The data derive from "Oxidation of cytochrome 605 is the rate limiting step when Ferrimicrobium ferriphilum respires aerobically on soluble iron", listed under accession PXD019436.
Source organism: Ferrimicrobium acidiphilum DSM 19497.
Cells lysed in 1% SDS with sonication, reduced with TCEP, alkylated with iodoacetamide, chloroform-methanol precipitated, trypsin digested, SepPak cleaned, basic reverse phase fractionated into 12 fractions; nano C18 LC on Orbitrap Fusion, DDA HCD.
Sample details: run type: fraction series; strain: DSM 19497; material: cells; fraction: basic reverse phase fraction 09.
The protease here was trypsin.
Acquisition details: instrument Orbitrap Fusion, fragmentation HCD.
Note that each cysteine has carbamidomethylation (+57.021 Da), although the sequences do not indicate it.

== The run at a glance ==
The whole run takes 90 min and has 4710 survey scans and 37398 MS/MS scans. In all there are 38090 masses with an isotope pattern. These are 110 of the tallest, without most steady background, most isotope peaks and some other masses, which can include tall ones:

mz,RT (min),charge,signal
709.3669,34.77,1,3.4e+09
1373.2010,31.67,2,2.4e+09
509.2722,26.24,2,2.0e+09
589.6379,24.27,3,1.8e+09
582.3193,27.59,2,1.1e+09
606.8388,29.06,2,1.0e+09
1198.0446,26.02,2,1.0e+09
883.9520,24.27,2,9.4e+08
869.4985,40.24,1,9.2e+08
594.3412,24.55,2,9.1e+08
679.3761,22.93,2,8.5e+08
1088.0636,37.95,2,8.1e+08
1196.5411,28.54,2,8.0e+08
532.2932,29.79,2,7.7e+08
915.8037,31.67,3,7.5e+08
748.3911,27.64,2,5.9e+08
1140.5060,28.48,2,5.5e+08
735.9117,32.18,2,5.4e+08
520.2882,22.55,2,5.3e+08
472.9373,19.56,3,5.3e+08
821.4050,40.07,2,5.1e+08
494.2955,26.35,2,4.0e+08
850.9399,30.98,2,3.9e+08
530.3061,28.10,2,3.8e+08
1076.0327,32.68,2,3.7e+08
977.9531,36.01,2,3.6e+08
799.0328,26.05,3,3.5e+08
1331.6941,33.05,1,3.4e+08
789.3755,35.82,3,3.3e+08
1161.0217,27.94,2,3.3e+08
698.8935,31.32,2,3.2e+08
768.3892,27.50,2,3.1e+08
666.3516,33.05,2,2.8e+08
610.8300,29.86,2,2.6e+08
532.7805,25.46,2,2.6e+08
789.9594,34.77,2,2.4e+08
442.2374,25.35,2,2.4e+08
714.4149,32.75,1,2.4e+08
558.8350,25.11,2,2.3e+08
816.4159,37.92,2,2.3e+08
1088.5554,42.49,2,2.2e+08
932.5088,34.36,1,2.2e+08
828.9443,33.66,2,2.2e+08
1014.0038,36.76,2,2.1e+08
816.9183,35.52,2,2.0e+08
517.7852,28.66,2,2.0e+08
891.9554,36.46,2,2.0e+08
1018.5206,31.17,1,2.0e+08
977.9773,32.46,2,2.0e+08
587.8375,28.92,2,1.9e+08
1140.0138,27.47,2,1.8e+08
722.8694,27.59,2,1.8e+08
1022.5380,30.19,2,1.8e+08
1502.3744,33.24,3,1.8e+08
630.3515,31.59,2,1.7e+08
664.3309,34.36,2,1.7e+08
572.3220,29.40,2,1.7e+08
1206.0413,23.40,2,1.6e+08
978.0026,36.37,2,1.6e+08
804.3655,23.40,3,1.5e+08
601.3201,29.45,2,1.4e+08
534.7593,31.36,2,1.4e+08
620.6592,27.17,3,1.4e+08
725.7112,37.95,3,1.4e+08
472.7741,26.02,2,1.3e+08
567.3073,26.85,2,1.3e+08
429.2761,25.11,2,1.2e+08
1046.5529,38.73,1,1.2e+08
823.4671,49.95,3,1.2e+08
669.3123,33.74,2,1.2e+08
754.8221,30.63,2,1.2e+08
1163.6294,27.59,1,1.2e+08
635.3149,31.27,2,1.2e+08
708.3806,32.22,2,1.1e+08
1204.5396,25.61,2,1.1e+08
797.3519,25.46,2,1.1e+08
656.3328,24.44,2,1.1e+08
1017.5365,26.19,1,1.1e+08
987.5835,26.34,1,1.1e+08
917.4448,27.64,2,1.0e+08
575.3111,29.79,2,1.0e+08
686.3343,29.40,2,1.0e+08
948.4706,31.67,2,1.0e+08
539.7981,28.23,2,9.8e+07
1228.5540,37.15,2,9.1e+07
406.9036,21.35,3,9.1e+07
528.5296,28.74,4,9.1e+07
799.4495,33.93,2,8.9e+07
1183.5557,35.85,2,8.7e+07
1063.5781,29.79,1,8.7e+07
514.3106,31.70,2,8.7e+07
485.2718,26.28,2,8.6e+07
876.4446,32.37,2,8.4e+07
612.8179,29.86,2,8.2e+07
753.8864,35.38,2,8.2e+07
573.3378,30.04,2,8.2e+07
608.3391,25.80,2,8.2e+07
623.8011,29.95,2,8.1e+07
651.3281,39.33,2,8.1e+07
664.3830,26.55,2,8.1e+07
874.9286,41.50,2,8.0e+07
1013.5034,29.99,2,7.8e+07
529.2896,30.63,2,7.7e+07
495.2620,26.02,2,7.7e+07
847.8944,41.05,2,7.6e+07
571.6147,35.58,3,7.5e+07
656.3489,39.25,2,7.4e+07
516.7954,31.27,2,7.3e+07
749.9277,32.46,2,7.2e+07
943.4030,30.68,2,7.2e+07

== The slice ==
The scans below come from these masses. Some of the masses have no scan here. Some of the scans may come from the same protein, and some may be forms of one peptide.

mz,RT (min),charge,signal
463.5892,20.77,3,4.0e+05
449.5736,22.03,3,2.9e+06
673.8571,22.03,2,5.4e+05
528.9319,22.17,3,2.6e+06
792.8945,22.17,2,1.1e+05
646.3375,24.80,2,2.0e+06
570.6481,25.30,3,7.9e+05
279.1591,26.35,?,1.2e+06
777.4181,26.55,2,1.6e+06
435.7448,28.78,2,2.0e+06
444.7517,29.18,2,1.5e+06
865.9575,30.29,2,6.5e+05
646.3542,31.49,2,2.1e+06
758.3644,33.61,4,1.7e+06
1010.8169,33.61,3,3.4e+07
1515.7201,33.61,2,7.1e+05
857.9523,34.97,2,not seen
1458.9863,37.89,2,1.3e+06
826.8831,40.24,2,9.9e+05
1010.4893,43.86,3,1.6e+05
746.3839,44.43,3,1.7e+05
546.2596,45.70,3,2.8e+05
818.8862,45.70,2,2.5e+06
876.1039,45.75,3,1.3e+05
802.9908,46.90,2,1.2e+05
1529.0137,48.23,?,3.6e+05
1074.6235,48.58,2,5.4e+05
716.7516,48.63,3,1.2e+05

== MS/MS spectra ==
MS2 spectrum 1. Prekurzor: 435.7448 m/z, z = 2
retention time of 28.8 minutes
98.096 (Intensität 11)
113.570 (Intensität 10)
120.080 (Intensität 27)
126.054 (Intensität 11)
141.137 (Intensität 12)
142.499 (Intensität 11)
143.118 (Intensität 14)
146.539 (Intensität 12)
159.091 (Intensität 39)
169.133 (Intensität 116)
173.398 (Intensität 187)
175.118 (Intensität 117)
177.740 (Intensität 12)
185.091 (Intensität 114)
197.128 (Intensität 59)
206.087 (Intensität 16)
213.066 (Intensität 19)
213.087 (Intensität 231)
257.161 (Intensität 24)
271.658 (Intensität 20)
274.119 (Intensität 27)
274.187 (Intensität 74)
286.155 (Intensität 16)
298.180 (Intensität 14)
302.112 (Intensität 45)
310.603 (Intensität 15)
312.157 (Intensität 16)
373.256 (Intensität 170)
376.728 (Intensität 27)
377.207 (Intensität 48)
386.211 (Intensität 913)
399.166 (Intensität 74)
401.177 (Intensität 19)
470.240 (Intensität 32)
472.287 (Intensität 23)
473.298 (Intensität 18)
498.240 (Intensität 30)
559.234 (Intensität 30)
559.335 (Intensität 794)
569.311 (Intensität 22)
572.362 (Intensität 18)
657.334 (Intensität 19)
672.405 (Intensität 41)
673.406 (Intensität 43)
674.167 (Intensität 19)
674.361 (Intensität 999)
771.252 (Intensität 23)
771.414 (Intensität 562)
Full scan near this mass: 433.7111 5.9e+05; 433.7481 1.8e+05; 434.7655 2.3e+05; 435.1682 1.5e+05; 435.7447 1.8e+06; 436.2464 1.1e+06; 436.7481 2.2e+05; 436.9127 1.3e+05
First choice: VPDWVVR
Confidence: almost certain
Assigned peaks: immonium W at 159.091, a2 at 169.133, y1 at 175.118, internal PD-CO at 185.091, b2 at 197.128, internal PD at 213.087, y2-NH3 at 257.161, y4-NH3 2+ at 271.658, internal DW-CO at 274.119, y2 at 274.187, internal WV at 286.155, internal DW at 302.112, b3 at 312.157, y3 at 373.256, y6-H2O 2+ at 377.207, y6 2+ at 386.211, internal PDW at 399.166, y4 at 559.335, y5-NH3 at 657.334, y5 at 674.361, y6 at 771.414

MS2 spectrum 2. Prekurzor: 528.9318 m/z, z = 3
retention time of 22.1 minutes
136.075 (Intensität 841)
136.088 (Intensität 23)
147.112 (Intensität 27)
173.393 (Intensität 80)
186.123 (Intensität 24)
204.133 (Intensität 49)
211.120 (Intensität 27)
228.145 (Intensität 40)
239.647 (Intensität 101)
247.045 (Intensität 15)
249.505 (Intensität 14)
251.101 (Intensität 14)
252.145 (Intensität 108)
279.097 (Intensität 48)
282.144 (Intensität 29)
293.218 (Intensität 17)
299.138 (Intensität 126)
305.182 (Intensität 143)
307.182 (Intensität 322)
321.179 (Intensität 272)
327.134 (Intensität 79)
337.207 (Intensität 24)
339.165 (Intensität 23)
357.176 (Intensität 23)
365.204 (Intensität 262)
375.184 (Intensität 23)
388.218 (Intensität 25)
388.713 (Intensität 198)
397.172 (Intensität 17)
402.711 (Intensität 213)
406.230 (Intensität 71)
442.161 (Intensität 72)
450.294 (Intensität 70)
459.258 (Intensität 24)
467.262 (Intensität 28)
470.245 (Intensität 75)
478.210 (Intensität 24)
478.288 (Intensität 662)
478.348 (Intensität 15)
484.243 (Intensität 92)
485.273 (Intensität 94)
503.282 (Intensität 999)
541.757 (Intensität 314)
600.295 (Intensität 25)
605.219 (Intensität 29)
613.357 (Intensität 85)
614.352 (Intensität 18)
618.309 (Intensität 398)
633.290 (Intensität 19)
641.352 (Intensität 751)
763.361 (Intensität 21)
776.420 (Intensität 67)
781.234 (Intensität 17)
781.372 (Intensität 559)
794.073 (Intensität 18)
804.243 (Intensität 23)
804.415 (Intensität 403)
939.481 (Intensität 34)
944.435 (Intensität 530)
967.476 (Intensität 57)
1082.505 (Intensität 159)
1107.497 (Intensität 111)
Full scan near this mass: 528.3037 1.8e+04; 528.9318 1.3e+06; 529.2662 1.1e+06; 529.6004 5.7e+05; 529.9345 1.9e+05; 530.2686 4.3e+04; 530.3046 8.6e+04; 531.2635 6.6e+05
First choice: ARHLYYYDPTTGK
Confidence: almost certain
Assigned peaks: immonium Y at 136.075, y1 at 147.112, y2-H2O at 186.123, y2 at 204.133, b2-NH3 at 211.120, b2 at 228.145, b4 2+ at 239.647, internal YD-CO at 251.101, y5 2+ at 252.145, internal YD at 279.097, internal YY-CO at 299.138, y3 at 305.182, b5 2+ at 321.179, internal YY at 327.134, a3 at 337.207, internal PTTG at 357.176, b3 at 365.204, y4-H2O at 388.218, b6 2+ at 402.711, y4 at 406.230, internal YYD at 442.161, a4 at 450.294, b4 at 478.288, b7 2+ at 484.243, y5-H2O at 485.273, y5 at 503.282, b8 2+ at 541.757, y6-H2O at 600.295, internal YYYD at 605.219, a5 at 613.357, y6 at 618.309, b5 at 641.352, y7-H2O at 763.361, a6 at 776.420, y7 at 781.372, b6 at 804.415, a7 at 939.481, y8 at 944.435, b7 at 967.476, b8 at 1082.505, y9 at 1107.497

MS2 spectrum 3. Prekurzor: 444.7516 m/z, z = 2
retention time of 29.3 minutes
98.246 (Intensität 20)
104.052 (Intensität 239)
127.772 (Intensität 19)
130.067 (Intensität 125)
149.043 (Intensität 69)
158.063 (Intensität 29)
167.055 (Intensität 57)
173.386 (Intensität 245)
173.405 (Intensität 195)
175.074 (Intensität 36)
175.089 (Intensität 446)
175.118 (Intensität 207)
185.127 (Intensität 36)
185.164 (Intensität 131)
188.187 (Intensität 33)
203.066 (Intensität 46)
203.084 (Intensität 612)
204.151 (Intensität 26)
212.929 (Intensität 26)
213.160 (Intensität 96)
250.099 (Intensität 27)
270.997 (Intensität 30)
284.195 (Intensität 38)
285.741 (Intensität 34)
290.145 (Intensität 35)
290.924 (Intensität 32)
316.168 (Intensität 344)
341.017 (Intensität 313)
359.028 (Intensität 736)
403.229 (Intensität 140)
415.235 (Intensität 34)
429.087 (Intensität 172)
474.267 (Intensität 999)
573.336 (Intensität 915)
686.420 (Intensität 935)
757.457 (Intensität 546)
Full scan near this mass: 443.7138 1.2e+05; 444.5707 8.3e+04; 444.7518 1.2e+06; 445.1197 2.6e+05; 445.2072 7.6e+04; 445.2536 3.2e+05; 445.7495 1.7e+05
First choice: MALVALDR
Confidence: almost certain
Assigned peaks: immonium M at 104.052, a2 at 175.089, y1 at 175.118, internal AL at 185.127, internal LV-CO at 185.164, b2 at 203.084, internal LV at 213.160, internal ALV at 284.195, y2 at 290.145, b3 at 316.168, y3 at 403.229, b4 at 415.235, y4 at 474.267, y5 at 573.336, y6 at 686.420, y7 at 757.457

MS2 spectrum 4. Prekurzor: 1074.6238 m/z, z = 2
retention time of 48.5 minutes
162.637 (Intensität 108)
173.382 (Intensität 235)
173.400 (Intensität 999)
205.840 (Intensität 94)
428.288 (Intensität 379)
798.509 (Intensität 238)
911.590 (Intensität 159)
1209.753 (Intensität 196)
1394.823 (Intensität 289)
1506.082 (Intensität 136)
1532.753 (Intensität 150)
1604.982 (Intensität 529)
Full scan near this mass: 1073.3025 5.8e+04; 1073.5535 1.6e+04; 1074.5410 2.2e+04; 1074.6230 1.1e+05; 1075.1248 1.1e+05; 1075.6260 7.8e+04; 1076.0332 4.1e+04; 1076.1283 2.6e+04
First choice: ASALSNPINANALLGSILPALK
Confidence: highly likely
Assigned peaks: y4 at 428.288, y8 at 798.509, y9 at 911.590, y12 at 1209.753, y14 at 1394.823, y16 at 1604.982

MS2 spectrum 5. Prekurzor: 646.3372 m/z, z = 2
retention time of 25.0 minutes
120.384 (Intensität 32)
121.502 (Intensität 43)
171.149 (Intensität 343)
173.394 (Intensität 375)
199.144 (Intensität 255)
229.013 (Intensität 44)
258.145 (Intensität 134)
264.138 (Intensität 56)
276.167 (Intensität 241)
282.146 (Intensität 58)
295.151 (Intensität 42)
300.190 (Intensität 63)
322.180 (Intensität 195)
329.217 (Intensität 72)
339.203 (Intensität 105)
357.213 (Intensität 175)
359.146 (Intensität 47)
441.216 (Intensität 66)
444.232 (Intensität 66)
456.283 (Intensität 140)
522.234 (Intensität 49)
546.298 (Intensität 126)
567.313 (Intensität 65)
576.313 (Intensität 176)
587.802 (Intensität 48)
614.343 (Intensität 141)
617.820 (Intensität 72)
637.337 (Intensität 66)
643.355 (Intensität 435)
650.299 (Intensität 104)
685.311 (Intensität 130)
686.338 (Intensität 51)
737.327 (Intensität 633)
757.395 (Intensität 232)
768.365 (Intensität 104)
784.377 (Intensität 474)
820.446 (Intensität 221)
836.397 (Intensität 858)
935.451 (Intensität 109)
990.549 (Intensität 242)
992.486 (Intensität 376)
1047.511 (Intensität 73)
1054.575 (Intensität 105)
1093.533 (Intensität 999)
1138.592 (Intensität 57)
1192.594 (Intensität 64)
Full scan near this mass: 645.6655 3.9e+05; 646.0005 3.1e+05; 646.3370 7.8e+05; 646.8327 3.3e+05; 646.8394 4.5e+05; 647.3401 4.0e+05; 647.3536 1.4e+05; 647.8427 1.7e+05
First choice: VVTGVVSQMDTR
Confidence: almost certain
Assigned peaks: a2 at 171.149, b2 at 199.144, internal VTG at 258.145, y2 at 276.167, b3 at 300.190, a4 at 329.217, b4-H2O at 339.203, b4 at 357.213, b5 at 456.283, y4 at 522.234, y11-H2O 2+ at 587.802, parent-H2O 2+ at 637.337, y5 at 650.299, y6 at 737.327, y7 at 836.397, y8 at 935.451, y9 at 992.486, y10 at 1093.533, y11 at 1192.594

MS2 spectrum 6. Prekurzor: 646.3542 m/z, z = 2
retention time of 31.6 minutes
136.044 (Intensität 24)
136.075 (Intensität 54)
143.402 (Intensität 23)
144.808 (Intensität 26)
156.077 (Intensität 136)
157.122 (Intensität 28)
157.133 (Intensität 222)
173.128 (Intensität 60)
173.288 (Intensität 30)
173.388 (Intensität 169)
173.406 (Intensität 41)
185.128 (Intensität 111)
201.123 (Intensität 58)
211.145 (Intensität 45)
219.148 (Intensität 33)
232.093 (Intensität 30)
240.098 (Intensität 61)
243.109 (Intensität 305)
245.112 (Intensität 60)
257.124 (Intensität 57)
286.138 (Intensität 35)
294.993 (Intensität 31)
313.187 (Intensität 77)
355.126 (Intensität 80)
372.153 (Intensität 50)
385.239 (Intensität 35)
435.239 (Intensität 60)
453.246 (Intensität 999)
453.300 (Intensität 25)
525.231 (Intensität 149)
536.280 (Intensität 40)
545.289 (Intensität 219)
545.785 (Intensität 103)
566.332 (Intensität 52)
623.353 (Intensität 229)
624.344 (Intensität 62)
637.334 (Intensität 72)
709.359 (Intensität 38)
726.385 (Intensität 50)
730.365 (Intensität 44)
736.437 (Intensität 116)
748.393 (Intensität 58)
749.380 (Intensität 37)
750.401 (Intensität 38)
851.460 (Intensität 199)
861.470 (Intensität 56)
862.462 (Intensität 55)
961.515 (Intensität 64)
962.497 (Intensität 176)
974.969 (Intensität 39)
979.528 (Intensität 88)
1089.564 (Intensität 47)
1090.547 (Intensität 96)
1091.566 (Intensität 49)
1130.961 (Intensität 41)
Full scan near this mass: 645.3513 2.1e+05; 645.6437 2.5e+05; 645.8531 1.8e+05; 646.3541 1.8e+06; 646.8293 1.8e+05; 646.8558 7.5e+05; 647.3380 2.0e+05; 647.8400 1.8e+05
First choice: AIQQDLGIPISH
Confidence: almost certain
Assigned peaks: y1 at 156.077, a2 at 157.133, internal IS-CO at 173.128, b2 at 185.128, internal IS at 201.123, internal IP at 211.145, y2 at 243.109, internal QQ at 257.124, internal DLG at 286.138, b3 at 313.187, internal QQD at 372.153, y4-H2O at 435.239, y4 at 453.246, y10-H2O 2+ at 545.289, y10-NH3 2+ at 545.785, y5 at 566.332, y6 at 623.353, b7-NH3 at 709.359, b7 at 726.385, y7 at 736.437, y8 at 851.460, y9-H2O at 961.515, y9-NH3 at 962.497, y9 at 979.528, y10-H2O at 1089.564, y10-NH3 at 1090.547

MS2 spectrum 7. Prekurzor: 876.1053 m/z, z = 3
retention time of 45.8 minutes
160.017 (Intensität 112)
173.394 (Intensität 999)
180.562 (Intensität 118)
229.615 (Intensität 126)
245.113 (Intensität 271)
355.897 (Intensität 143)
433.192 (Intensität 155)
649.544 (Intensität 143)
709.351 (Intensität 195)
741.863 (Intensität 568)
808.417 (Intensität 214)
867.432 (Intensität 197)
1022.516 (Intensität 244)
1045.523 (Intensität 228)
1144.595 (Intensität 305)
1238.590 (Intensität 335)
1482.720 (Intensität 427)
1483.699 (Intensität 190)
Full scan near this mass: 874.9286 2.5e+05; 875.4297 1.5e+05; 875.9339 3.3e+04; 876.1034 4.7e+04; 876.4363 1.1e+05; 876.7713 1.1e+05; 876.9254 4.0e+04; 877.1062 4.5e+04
First choice: ELM[Oxidation]GEKLDIVPFSEDVVEYLER
Confidence: highly likely
Assigned peaks: y5 at 709.351, y12 2+ at 741.863, y6 at 808.417, y8 at 1022.516, b9 at 1045.523, b10 at 1144.595, y10 at 1238.590, y12 at 1482.720

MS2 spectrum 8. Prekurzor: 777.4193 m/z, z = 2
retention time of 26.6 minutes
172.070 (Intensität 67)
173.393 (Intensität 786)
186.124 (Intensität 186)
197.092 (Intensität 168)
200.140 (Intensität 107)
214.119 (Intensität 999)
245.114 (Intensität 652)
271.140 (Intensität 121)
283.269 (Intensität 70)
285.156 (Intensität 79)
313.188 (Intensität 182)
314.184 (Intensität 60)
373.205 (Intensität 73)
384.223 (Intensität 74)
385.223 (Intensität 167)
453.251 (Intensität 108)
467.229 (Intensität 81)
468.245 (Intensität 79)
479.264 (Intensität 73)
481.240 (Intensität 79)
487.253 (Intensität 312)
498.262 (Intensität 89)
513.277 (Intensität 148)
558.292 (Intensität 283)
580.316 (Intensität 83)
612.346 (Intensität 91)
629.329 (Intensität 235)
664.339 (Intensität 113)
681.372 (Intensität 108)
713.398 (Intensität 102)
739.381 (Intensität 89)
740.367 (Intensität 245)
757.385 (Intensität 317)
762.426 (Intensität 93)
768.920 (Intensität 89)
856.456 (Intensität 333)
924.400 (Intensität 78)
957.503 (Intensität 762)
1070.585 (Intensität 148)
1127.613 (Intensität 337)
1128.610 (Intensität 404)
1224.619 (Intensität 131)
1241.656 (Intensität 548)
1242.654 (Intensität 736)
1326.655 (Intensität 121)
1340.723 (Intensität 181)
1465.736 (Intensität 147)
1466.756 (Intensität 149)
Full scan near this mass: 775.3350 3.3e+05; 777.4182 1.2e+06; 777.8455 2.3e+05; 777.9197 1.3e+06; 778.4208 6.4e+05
First choice: VNVNGLTVQAAGGKPE
Confidence: almost certain
Assigned peaks: a2 at 186.124, b2-NH3 at 197.092, b2 at 214.119, y2 at 245.114, internal VNG at 271.140, internal NGL at 285.156, b3 at 313.188, internal AGGK at 314.184, y3 at 373.205, internal VNGL at 384.223, b5-NH3 at 467.229, y5 at 487.253, y6 at 558.292, b6-NH3 at 580.316, y7 at 629.329, y8-H2O at 739.381, y8-NH3 at 740.367, y8 at 757.385, y9 at 856.456, y10 at 957.503, y11 at 1070.585, y12 at 1127.613, y12 isotope at 1128.610, y13-NH3 at 1224.619, y13 at 1241.656, y13 isotope at 1242.654, y14 at 1340.723

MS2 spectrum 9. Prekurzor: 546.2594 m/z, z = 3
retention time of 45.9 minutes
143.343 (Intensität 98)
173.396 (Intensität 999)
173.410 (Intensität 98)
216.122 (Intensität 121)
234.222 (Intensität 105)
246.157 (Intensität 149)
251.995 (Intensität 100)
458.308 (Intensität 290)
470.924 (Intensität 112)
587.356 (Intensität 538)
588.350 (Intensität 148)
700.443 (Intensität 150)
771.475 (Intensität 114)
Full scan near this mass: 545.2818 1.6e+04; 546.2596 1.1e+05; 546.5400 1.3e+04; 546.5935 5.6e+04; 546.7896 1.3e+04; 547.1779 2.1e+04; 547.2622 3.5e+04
First choice: DNQDFMDALEVIAR
Confidence: highly likely
Assigned peaks: y2 at 246.157, y4 at 458.308, y5 at 587.356, y6 at 700.443, y7 at 771.475

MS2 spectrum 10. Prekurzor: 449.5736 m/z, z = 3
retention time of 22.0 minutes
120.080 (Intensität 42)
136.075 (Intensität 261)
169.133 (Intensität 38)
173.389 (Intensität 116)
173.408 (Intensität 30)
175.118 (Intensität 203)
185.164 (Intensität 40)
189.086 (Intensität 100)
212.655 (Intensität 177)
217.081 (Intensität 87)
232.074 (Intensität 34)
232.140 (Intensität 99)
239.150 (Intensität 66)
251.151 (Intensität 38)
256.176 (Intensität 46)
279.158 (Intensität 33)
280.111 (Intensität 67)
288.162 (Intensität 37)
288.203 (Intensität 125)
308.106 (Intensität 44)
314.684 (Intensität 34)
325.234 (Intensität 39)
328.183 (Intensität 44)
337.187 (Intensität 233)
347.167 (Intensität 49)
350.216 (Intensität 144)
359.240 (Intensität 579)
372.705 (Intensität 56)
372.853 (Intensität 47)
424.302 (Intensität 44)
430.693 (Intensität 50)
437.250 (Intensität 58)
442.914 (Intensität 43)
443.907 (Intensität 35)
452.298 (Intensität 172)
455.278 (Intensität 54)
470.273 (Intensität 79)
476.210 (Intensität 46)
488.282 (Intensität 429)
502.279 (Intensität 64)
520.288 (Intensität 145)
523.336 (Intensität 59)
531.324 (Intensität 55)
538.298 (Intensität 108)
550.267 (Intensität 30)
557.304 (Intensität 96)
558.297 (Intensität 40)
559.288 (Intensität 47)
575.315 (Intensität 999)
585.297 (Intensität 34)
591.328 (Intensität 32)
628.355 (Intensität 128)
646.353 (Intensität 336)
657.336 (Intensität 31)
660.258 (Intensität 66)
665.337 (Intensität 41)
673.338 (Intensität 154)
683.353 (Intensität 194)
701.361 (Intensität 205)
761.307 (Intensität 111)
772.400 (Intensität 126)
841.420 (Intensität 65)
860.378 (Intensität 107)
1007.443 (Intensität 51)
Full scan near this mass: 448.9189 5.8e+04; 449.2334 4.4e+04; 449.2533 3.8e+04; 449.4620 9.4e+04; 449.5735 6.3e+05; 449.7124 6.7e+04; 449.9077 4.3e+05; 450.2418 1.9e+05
First choice: VLHSTYASEALR
Confidence: almost certain
Assigned peaks: immonium Y at 136.075, y1 at 175.118, a2 at 185.164, internal ST at 189.086, internal SE at 217.081, internal LH at 251.151, y5-H2O 2+ at 279.158, y5 2+ at 288.162, y2 at 288.203, b3 at 350.216, y3 at 359.240, b4 at 437.250, y4-H2O at 470.273, y4 at 488.282, b5-H2O at 520.288, b5 at 538.298, y5-H2O at 557.304, y5 at 575.315, y6 at 646.353, b6-H2O at 683.353, b6 at 701.361, b7 at 772.400, b8-H2O at 841.420

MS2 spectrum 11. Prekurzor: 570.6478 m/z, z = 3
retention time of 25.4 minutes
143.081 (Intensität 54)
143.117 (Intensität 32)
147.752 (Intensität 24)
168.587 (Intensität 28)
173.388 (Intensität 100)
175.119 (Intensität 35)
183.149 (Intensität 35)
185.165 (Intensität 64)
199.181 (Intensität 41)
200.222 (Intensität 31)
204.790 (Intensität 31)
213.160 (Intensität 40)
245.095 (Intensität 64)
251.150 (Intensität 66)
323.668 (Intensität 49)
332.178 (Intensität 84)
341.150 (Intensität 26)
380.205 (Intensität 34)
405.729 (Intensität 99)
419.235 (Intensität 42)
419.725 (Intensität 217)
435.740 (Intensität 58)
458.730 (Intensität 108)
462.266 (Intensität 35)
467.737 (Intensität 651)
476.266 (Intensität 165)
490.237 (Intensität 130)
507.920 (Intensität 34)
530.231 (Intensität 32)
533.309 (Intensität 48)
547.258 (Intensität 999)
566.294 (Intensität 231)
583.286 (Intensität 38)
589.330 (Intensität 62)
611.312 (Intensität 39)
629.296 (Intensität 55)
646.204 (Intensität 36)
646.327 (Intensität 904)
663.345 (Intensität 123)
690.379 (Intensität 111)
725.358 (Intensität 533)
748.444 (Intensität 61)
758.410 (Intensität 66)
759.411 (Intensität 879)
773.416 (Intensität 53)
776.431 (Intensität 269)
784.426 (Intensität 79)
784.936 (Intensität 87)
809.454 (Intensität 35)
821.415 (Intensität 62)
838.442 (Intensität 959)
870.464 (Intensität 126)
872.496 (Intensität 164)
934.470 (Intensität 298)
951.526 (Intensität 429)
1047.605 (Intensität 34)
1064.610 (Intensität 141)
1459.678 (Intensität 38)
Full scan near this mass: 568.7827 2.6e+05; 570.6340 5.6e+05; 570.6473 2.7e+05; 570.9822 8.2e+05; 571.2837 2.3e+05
First choice: AAGGKPENILLVGNNSR
Confidence: almost certain
Assigned peaks: b2 at 143.081, y1 at 175.119, internal LV-CO at 185.165, internal LV at 213.160, y6 2+ at 323.668, y7 2+ at 380.205, b9 2+ at 419.725, b10 2+ at 476.266, y4 at 490.237, y5-NH3 at 530.231, y5 at 547.258, b7 at 611.312, y6-NH3 at 629.296, y6 at 646.327, b8 at 725.358, y7 at 759.411, y15 2+ at 784.426, b9-NH3 at 821.415, b9 at 838.442, y8 at 872.496, b10 at 951.526, b11 at 1064.610

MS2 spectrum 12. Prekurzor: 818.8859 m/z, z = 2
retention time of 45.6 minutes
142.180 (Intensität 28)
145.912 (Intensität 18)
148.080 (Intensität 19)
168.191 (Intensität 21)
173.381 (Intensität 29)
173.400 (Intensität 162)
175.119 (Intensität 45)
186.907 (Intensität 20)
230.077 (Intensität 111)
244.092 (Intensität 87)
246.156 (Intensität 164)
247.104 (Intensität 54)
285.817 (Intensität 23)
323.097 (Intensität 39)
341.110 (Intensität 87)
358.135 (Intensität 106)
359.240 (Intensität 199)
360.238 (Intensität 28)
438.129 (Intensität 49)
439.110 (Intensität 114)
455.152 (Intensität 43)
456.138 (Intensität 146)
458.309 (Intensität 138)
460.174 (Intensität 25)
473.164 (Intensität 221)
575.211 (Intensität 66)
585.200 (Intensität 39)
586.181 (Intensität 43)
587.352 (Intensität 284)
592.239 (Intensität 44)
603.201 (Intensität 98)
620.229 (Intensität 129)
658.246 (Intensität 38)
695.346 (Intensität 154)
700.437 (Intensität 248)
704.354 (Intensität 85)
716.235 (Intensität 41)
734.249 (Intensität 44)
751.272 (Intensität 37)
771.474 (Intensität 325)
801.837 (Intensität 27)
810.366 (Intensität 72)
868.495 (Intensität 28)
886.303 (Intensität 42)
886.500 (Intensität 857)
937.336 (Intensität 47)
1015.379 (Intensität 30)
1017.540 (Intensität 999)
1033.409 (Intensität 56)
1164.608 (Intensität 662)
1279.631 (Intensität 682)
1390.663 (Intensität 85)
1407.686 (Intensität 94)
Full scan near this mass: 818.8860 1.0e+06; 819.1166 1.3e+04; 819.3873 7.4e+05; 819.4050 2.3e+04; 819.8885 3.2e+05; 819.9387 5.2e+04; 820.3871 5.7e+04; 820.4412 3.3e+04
Same neutral mass as scan 9, in a different charge state and at about the same time. The peaks in common include scan 9's y2, y4, y5, y6 and y7.
First choice: DNQDFMDALEVIAR
Confidence: almost certain
Assigned peaks: y1 at 175.119, b2 at 230.077, internal QD at 244.092, y2 at 246.156, b3-NH3 at 341.110, b3 at 358.135, y3 at 359.240, b4-H2O at 455.152, b4-NH3 at 456.138, y4 at 458.309, b4 at 473.164, y5 at 587.352, a5 at 592.239, b5-NH3 at 603.201, b5 at 620.229, y12-H2O 2+ at 695.346, y6 at 700.437, y12 2+ at 704.354, b6-NH3 at 734.249, b6 at 751.272, y7 at 771.474, parent-NH3 2+ at 810.366, y8-H2O at 868.495, y8 at 886.500, b8 at 937.336, y9 at 1017.540, y10 at 1164.608, y11 at 1279.631, y12-NH3 at 1390.663, y12 at 1407.686

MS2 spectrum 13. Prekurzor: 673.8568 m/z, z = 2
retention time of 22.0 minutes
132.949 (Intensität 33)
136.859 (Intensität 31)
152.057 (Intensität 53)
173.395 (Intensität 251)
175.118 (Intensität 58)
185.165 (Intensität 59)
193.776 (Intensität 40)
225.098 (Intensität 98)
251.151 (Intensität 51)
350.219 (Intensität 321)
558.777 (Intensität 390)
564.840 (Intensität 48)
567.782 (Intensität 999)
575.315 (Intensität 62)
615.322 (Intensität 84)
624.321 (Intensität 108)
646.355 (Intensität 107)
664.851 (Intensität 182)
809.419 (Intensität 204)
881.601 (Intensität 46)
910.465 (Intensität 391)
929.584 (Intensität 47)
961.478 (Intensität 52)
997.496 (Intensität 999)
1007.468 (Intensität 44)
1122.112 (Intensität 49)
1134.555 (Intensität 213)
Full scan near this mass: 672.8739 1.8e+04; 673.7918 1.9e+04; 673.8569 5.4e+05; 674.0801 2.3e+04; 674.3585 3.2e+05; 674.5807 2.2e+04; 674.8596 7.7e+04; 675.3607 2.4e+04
The same neutral mass as scan 10, at another charge and at about the same time. Recurring here: scan 10's b3, y1, y5 and y6.
First choice: VLHSTYASEALR
Confidence: almost certain
Assigned peaks: y1 at 175.118, a2 at 185.165, internal HS at 225.098, internal LH at 251.151, b3 at 350.219, y10-H2O 2+ at 558.777, y10 2+ at 567.782, y5 at 575.315, y11-H2O 2+ at 615.322, y11 2+ at 624.321, y6 at 646.355, parent-H2O 2+ at 664.851, y7 at 809.419, y8 at 910.465, y9 at 997.496, y10 at 1134.555

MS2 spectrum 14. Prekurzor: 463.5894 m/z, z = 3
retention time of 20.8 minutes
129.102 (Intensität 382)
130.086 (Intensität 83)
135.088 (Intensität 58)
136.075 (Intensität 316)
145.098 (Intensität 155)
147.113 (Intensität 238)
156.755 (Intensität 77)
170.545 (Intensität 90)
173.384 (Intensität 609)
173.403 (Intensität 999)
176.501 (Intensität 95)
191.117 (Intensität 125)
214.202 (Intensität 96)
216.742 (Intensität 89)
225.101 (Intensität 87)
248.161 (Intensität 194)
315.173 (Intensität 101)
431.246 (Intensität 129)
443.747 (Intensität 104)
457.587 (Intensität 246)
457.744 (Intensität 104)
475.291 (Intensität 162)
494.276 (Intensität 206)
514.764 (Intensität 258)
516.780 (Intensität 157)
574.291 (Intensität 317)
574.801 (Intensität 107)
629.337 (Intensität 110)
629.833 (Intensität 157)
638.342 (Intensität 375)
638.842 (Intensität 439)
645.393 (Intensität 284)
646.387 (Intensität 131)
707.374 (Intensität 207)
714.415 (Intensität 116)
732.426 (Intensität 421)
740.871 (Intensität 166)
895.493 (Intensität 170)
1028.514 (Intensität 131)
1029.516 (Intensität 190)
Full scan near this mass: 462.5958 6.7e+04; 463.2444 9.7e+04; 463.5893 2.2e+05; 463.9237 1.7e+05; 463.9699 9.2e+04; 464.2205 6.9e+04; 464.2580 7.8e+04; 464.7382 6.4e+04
First choice: LKDHYSGLNITK
Confidence: almost certain
Assigned peaks: y1-H2O at 129.102, y1-NH3 at 130.086, immonium Y at 136.075, y1 at 147.113, y2 at 248.161, parent-H2O 3+ at 457.587, b8 2+ at 457.744, y4 at 475.291, b4 at 494.276, b9 2+ at 514.764, y9 2+ at 516.780, y10 2+ at 574.291, y11-H2O 2+ at 629.337, y11-NH3 2+ at 629.833, y11 2+ at 638.342, y11 2+ isotope at 638.842, y6 at 645.393, y7-H2O at 714.415, y7 at 732.426, y8 at 895.493, b9 at 1028.514

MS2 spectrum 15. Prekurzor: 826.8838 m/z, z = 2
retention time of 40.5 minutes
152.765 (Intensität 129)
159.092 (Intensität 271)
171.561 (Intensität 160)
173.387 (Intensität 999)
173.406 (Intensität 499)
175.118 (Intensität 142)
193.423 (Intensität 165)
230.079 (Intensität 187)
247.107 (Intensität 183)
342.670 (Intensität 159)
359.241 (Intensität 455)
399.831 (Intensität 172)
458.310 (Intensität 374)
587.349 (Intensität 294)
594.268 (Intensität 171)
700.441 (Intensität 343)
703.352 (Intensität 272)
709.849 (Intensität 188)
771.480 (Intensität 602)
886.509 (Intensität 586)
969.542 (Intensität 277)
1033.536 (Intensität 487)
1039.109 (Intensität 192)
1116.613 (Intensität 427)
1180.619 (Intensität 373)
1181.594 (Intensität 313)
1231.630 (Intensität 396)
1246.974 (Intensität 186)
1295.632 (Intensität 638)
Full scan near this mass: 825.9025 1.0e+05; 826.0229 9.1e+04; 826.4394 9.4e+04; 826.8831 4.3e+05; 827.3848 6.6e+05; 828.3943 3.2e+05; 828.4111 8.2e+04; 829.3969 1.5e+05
Against scan 12, this peptide measures about 16.00 Da heavier. The peaks in common include that scan's b2, y1, y3, y4, y5, y6, y7 and y8. Shifted by that mass: scan 12's y9 to 1033.536, y10 to 1180.619, y11 to 1295.632.
First choice: DNQDFM[Oxidation]DALEVIAR
Confidence: almost certain
Assigned peaks: y1 at 175.118, b2 at 230.079, y3 at 359.241, y4 at 458.310, y5 at 587.349, y6 at 700.441, y12-H2O 2+ at 703.352, y7 at 771.480, y8 at 886.509, y9-CH4SO at 969.542, y9 at 1033.536, y10-CH4SO at 1116.613, y10 at 1180.619, y11-CH4SO at 1231.630, y11 at 1295.632

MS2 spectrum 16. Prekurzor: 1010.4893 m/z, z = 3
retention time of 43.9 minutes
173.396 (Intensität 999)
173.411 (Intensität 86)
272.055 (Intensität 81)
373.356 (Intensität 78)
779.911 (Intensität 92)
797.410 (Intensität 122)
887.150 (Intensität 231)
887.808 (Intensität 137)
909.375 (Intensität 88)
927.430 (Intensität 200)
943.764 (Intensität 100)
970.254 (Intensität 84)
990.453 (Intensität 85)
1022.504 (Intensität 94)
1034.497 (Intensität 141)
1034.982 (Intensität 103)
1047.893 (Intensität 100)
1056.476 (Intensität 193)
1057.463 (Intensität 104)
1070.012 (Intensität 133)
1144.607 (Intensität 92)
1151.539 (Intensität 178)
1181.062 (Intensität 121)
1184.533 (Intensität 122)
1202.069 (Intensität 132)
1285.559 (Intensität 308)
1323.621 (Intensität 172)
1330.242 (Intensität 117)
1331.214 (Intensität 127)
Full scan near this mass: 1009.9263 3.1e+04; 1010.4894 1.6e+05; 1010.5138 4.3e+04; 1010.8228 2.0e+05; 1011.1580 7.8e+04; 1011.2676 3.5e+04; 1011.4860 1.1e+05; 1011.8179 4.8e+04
First choice: IASIGNATYAGSDSEAVVSYRPGDLAMGEK
Confidence: about even
Assigned peaks: y20 2+ at 1034.497, y21 2+ at 1070.012, y22 2+ at 1151.539, y23 2+ at 1202.069, y12 at 1323.621

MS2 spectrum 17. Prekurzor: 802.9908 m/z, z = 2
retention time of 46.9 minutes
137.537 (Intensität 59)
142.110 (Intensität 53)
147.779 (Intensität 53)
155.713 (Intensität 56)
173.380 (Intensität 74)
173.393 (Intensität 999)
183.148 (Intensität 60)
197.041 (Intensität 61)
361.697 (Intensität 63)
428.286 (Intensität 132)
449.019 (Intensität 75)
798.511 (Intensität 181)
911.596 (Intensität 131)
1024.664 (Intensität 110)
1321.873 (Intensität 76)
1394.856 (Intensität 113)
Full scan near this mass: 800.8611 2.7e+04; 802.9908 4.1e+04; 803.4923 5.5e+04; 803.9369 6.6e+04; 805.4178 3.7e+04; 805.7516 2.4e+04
Against scan 4, this peptide measures about 543.27 Da lighter. The peaks in common include scan 4's y4, y8 and y9.
First choice: PINANALLGSILPALK
Confidence: highly likely
Assigned peaks: a2 at 183.148, y4 at 428.286, y8 at 798.511, y9 at 911.596, y10 at 1024.664, y14 at 1394.856

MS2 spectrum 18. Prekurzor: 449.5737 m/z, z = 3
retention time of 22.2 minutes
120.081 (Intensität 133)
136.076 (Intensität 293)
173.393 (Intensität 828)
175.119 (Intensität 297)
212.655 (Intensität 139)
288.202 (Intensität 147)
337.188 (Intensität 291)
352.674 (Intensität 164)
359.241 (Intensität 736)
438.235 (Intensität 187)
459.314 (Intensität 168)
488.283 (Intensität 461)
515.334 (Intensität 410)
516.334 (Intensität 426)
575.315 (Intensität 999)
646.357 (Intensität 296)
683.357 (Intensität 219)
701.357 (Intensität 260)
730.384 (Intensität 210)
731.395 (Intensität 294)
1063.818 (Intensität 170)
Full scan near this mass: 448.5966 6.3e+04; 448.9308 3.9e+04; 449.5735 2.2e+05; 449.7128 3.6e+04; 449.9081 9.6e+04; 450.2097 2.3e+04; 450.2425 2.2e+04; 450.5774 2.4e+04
Same neutral mass as scan 13, in a different charge state and at about the same time. Shared peaks include scan 13's y1, y5 and y6.
First choice: VLHSTYASEALR
Confidence: almost certain
Assigned peaks: immonium Y at 136.076, y1 at 175.119, y2 at 288.202, y3 at 359.241, y4 at 488.283, y5 at 575.315, y6 at 646.357, b6-H2O at 683.357, b6 at 701.357

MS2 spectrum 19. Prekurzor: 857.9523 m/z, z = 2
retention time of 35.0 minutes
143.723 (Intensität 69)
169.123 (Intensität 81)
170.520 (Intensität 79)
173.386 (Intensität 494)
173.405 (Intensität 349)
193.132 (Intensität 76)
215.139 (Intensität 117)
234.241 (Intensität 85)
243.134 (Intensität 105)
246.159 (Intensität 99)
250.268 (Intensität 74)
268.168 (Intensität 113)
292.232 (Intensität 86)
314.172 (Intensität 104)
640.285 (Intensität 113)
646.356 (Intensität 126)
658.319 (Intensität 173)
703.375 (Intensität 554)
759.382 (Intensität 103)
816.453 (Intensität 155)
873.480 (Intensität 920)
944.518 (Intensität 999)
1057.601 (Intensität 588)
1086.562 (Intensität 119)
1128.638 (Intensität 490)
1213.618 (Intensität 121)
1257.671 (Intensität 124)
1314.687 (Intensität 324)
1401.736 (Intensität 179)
First choice: ELASGEALAGLGAVTQ[Deamidated]AR
Confidence: highly likely
Assigned peaks: a2 at 215.139, b2 at 243.134, y2 at 246.159, b3 at 314.172, y6 at 646.356, y7 at 703.375, y8 at 816.453, y9 at 873.480, y10 at 944.518, y11 at 1057.601, y12 at 1128.638, y13 at 1257.671, y15 at 1401.736

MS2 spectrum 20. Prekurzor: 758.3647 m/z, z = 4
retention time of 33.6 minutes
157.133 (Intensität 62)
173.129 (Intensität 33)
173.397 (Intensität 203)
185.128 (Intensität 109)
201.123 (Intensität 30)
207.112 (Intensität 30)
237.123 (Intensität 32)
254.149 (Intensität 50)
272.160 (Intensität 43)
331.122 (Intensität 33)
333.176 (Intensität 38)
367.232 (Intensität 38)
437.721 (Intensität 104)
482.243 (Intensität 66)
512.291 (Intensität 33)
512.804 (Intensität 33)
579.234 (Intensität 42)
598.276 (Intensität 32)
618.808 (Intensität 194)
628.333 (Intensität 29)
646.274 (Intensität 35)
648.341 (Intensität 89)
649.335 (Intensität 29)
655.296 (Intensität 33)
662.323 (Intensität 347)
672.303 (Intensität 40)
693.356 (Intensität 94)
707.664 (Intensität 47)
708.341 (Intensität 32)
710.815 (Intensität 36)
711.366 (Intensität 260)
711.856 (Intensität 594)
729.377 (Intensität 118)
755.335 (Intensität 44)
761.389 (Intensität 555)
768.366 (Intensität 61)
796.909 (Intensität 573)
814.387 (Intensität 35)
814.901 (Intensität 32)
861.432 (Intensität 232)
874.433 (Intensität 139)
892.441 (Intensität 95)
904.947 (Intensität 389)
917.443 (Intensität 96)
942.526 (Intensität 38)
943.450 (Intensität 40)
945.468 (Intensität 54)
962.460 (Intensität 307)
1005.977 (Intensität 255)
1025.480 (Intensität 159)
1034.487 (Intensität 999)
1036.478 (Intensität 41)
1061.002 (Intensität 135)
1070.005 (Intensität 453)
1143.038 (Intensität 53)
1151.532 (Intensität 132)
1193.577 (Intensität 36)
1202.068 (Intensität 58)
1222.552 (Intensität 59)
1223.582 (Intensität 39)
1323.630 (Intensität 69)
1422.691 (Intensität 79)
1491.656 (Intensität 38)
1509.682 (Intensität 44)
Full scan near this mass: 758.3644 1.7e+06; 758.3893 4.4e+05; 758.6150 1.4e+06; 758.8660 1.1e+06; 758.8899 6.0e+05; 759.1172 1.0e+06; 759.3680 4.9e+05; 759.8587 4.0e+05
First choice: IASIGN[Deamidated]ATYAGSDSEAVVSYRPGDLAMGEK
Confidence: highly likely
Assigned peaks: a2 at 157.133, internal SI-CO at 173.129, b2 at 185.128, internal SI at 201.123, b3-H2O at 254.149, b3 at 272.160, internal AGSD at 331.122, y3 at 333.176, b4-H2O at 367.232, y11 2+ at 618.808, b7 at 628.333, y6 at 648.341, y12 2+ at 662.323, b8-H2O at 711.366, y13 2+ at 711.856, b8 at 729.377, y14 2+ at 761.389, y15 2+ at 796.909, y16 2+ at 861.432, b9-H2O at 874.433, b9 at 892.441, y17 2+ at 904.947, y9 at 917.443, b10-H2O at 945.468, y18 2+ at 962.460, y19 2+ at 1005.977, y20-H2O 2+ at 1025.480, y20 2+ at 1034.487, y21-H2O 2+ at 1061.002, y21 2+ at 1070.005, y22-NH3 2+ at 1143.038, y22 2+ at 1151.532, y23 2+ at 1202.068, b13 at 1222.552, y12 at 1323.630, y13 at 1422.691, b16-H2O at 1491.656, b16 at 1509.682

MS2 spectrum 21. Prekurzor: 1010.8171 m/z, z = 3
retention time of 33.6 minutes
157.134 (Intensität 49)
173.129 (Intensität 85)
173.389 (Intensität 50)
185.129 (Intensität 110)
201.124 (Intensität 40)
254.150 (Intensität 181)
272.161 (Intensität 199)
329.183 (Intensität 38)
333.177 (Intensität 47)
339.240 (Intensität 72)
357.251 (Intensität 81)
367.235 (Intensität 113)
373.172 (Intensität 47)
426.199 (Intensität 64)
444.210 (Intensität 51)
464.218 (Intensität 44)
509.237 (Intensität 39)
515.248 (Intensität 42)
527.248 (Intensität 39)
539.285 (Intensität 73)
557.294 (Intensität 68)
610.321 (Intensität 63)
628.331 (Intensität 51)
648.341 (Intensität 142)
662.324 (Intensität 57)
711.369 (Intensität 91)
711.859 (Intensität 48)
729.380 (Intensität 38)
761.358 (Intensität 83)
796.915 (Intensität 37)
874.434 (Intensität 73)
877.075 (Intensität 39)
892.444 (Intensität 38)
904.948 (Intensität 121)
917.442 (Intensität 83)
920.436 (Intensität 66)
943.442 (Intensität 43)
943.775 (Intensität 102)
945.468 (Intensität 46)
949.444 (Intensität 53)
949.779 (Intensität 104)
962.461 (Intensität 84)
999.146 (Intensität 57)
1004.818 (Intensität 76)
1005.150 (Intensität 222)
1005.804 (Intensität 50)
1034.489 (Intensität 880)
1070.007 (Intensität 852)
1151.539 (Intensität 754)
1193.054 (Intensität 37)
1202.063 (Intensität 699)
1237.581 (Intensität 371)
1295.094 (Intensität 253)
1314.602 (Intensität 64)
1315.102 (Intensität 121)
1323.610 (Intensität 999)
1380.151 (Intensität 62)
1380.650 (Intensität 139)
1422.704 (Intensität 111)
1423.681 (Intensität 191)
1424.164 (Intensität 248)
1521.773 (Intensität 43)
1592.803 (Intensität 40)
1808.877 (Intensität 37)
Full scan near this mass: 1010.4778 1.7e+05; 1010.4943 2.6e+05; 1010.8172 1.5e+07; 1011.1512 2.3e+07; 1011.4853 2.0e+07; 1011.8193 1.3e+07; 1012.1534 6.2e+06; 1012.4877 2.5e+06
Same neutral mass as scan 20, at another charge and at about the same time. Shared peaks include scan 20's y13 2+, y15 2+, y17 2+, y18 2+, y20 2+, y21 2+, y22 2+ and y23 2+.
First choice: IASIGN[Deamidated]ATYAGSDSEAVVSYRPGDLAMGEK
Confidence: almost certain
Assigned peaks: a2 at 157.134, internal SI-CO at 173.129, b2 at 185.129, internal SI at 201.124, b3-H2O at 254.150, b3 at 272.161, internal ASIG at 329.183, y3 at 333.177, b4-H2O at 367.235, internal SIGN[Deamidated] at 373.172, y4 at 464.218, b6-H2O at 539.285, b6 at 557.294, b7-H2O at 610.321, b7 at 628.331, y6 at 648.341, y12 2+ at 662.324, b8-H2O at 711.369, y13 2+ at 711.859, b8 at 729.380, y15 2+ at 796.915, b9-H2O at 874.434, b9 at 892.444, y17 2+ at 904.948, y9 at 917.442, y27 3+ at 920.436, b10-H2O at 945.468, y28 3+ at 949.444, y28 3+ isotope at 949.779, y18 2+ at 962.461, parent-H2O 3+ at 1004.818, parent-NH3 3+ at 1005.150, y20 2+ at 1034.489, y21 2+ at 1070.007, y22 2+ at 1151.539, y23-H2O 2+ at 1193.054, y23 2+ at 1202.063, y24 2+ at 1237.581, y25 2+ at 1295.094, y26-H2O 2+ at 1314.602, y26-NH3 2+ at 1315.102, y27 2+ at 1380.151, y27 2+ isotope at 1380.650, y13 at 1422.704, y14 at 1521.773, y15 at 1592.803, y17 at 1808.877

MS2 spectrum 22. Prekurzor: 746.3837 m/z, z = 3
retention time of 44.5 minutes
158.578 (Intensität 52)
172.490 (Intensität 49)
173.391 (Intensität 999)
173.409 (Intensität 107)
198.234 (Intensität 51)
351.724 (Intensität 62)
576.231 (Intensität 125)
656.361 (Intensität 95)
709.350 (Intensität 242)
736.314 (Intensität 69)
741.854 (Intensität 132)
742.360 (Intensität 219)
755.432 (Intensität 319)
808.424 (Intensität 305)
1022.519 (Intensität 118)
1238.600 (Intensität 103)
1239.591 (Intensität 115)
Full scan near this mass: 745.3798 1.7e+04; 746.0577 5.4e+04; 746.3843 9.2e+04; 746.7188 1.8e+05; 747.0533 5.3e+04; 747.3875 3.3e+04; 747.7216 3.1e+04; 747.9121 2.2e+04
Against scan 7, the neutral mass is about 389.16 Da lighter. Recurring here: that scan's y5, y6, y8, y10 and y12 2+. Shifted by that mass: scan 7's b9 to 656.361 (b6 here), b10 to 755.432 (b7 here).
First choice: GEKLDIVPFSEDVVEYLER
Confidence: highly likely
Assigned peaks: internal PFSED at 576.231, b6 at 656.361, y5 at 709.350, y12 2+ at 741.854, y12 2+ isotope at 742.360, b7 at 755.432, y6 at 808.424, y8 at 1022.519, y10 at 1238.600

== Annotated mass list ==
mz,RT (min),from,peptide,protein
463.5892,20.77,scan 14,LKDHYSGLNITK,yvhJ
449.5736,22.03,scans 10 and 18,VLHSTYASEALR,rebM
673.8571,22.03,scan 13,VLHSTYASEALR,rebM
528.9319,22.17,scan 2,ARHLYYYDPTTGK,yvhJ
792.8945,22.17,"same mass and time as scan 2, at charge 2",ARHLYYYDPTTGK,yvhJ
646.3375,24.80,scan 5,VVTGVVSQMDTR,nusA
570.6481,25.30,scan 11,AAGGKPENILLVGNNSR,yvhJ
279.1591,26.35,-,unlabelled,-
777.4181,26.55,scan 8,VNVNGLTVQAAGGKPE,yvhJ
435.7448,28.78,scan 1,VPDWVVR,kdpD2
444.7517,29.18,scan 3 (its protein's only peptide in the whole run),MALVALDR,polA (rests on one peptide)
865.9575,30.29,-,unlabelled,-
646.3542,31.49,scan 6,AIQQDLGIPISH,yvhJ
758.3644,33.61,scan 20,IASIGN[Deamidated]ATYAGSDSEAVVSYRPGDLAMGEK,yvhJ
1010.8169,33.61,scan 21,IASIGN[Deamidated]ATYAGSDSEAVVSYRPGDLAMGEK,yvhJ
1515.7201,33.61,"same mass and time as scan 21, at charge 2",IASIGN[Deamidated]ATYAGSDSEAVVSYRPGDLAMGEK,yvhJ
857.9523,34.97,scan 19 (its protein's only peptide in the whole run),ELASGEALAGLGAVTQ[Deamidated]AR,ccmH (rests on one peptide)
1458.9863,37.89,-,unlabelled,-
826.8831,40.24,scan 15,DNQDFM[Oxidation]DALEVIAR,nusA
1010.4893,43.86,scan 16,IASIGNATYAGSDSEAVVSYRPGDLAMGEK (uncertain),"yvhJ, if the peptide is right"
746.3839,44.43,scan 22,GEKLDIVPFSEDVVEYLER,nusA
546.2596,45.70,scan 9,DNQDFMDALEVIAR,nusA
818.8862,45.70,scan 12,DNQDFMDALEVIAR,nusA
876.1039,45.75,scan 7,ELM[Oxidation]GEKLDIVPFSEDVVEYLER,nusA
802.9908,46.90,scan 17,PINANALLGSILPALK,yvhJ
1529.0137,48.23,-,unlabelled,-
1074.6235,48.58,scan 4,ASALSNPINANALLGSILPALK,yvhJ
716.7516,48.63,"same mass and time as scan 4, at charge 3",ASALSNPINANALLGSILPALK,yvhJ

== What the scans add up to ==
- Scans 2, 4, 6, 8, 11, 14, 17, 20 and 21: 8 peptides of Putative transcriptional regulator YvhJ (yvhJ, A0A0D8FXJ1). These scans cover residues 53-78, 168-179, 206-217, 234-246, 274-295 and 408-437 of its 530 residues. Scan 16 may belong here too.
- Scans 5, 7, 9, 12, 15 and 22: 4 peptides of Transcription termination/antitermination protein NusA (nusA, A0A0D8FWS4). These scans cover residues 4-17, 118-129 and 245-266 of its 387 residues.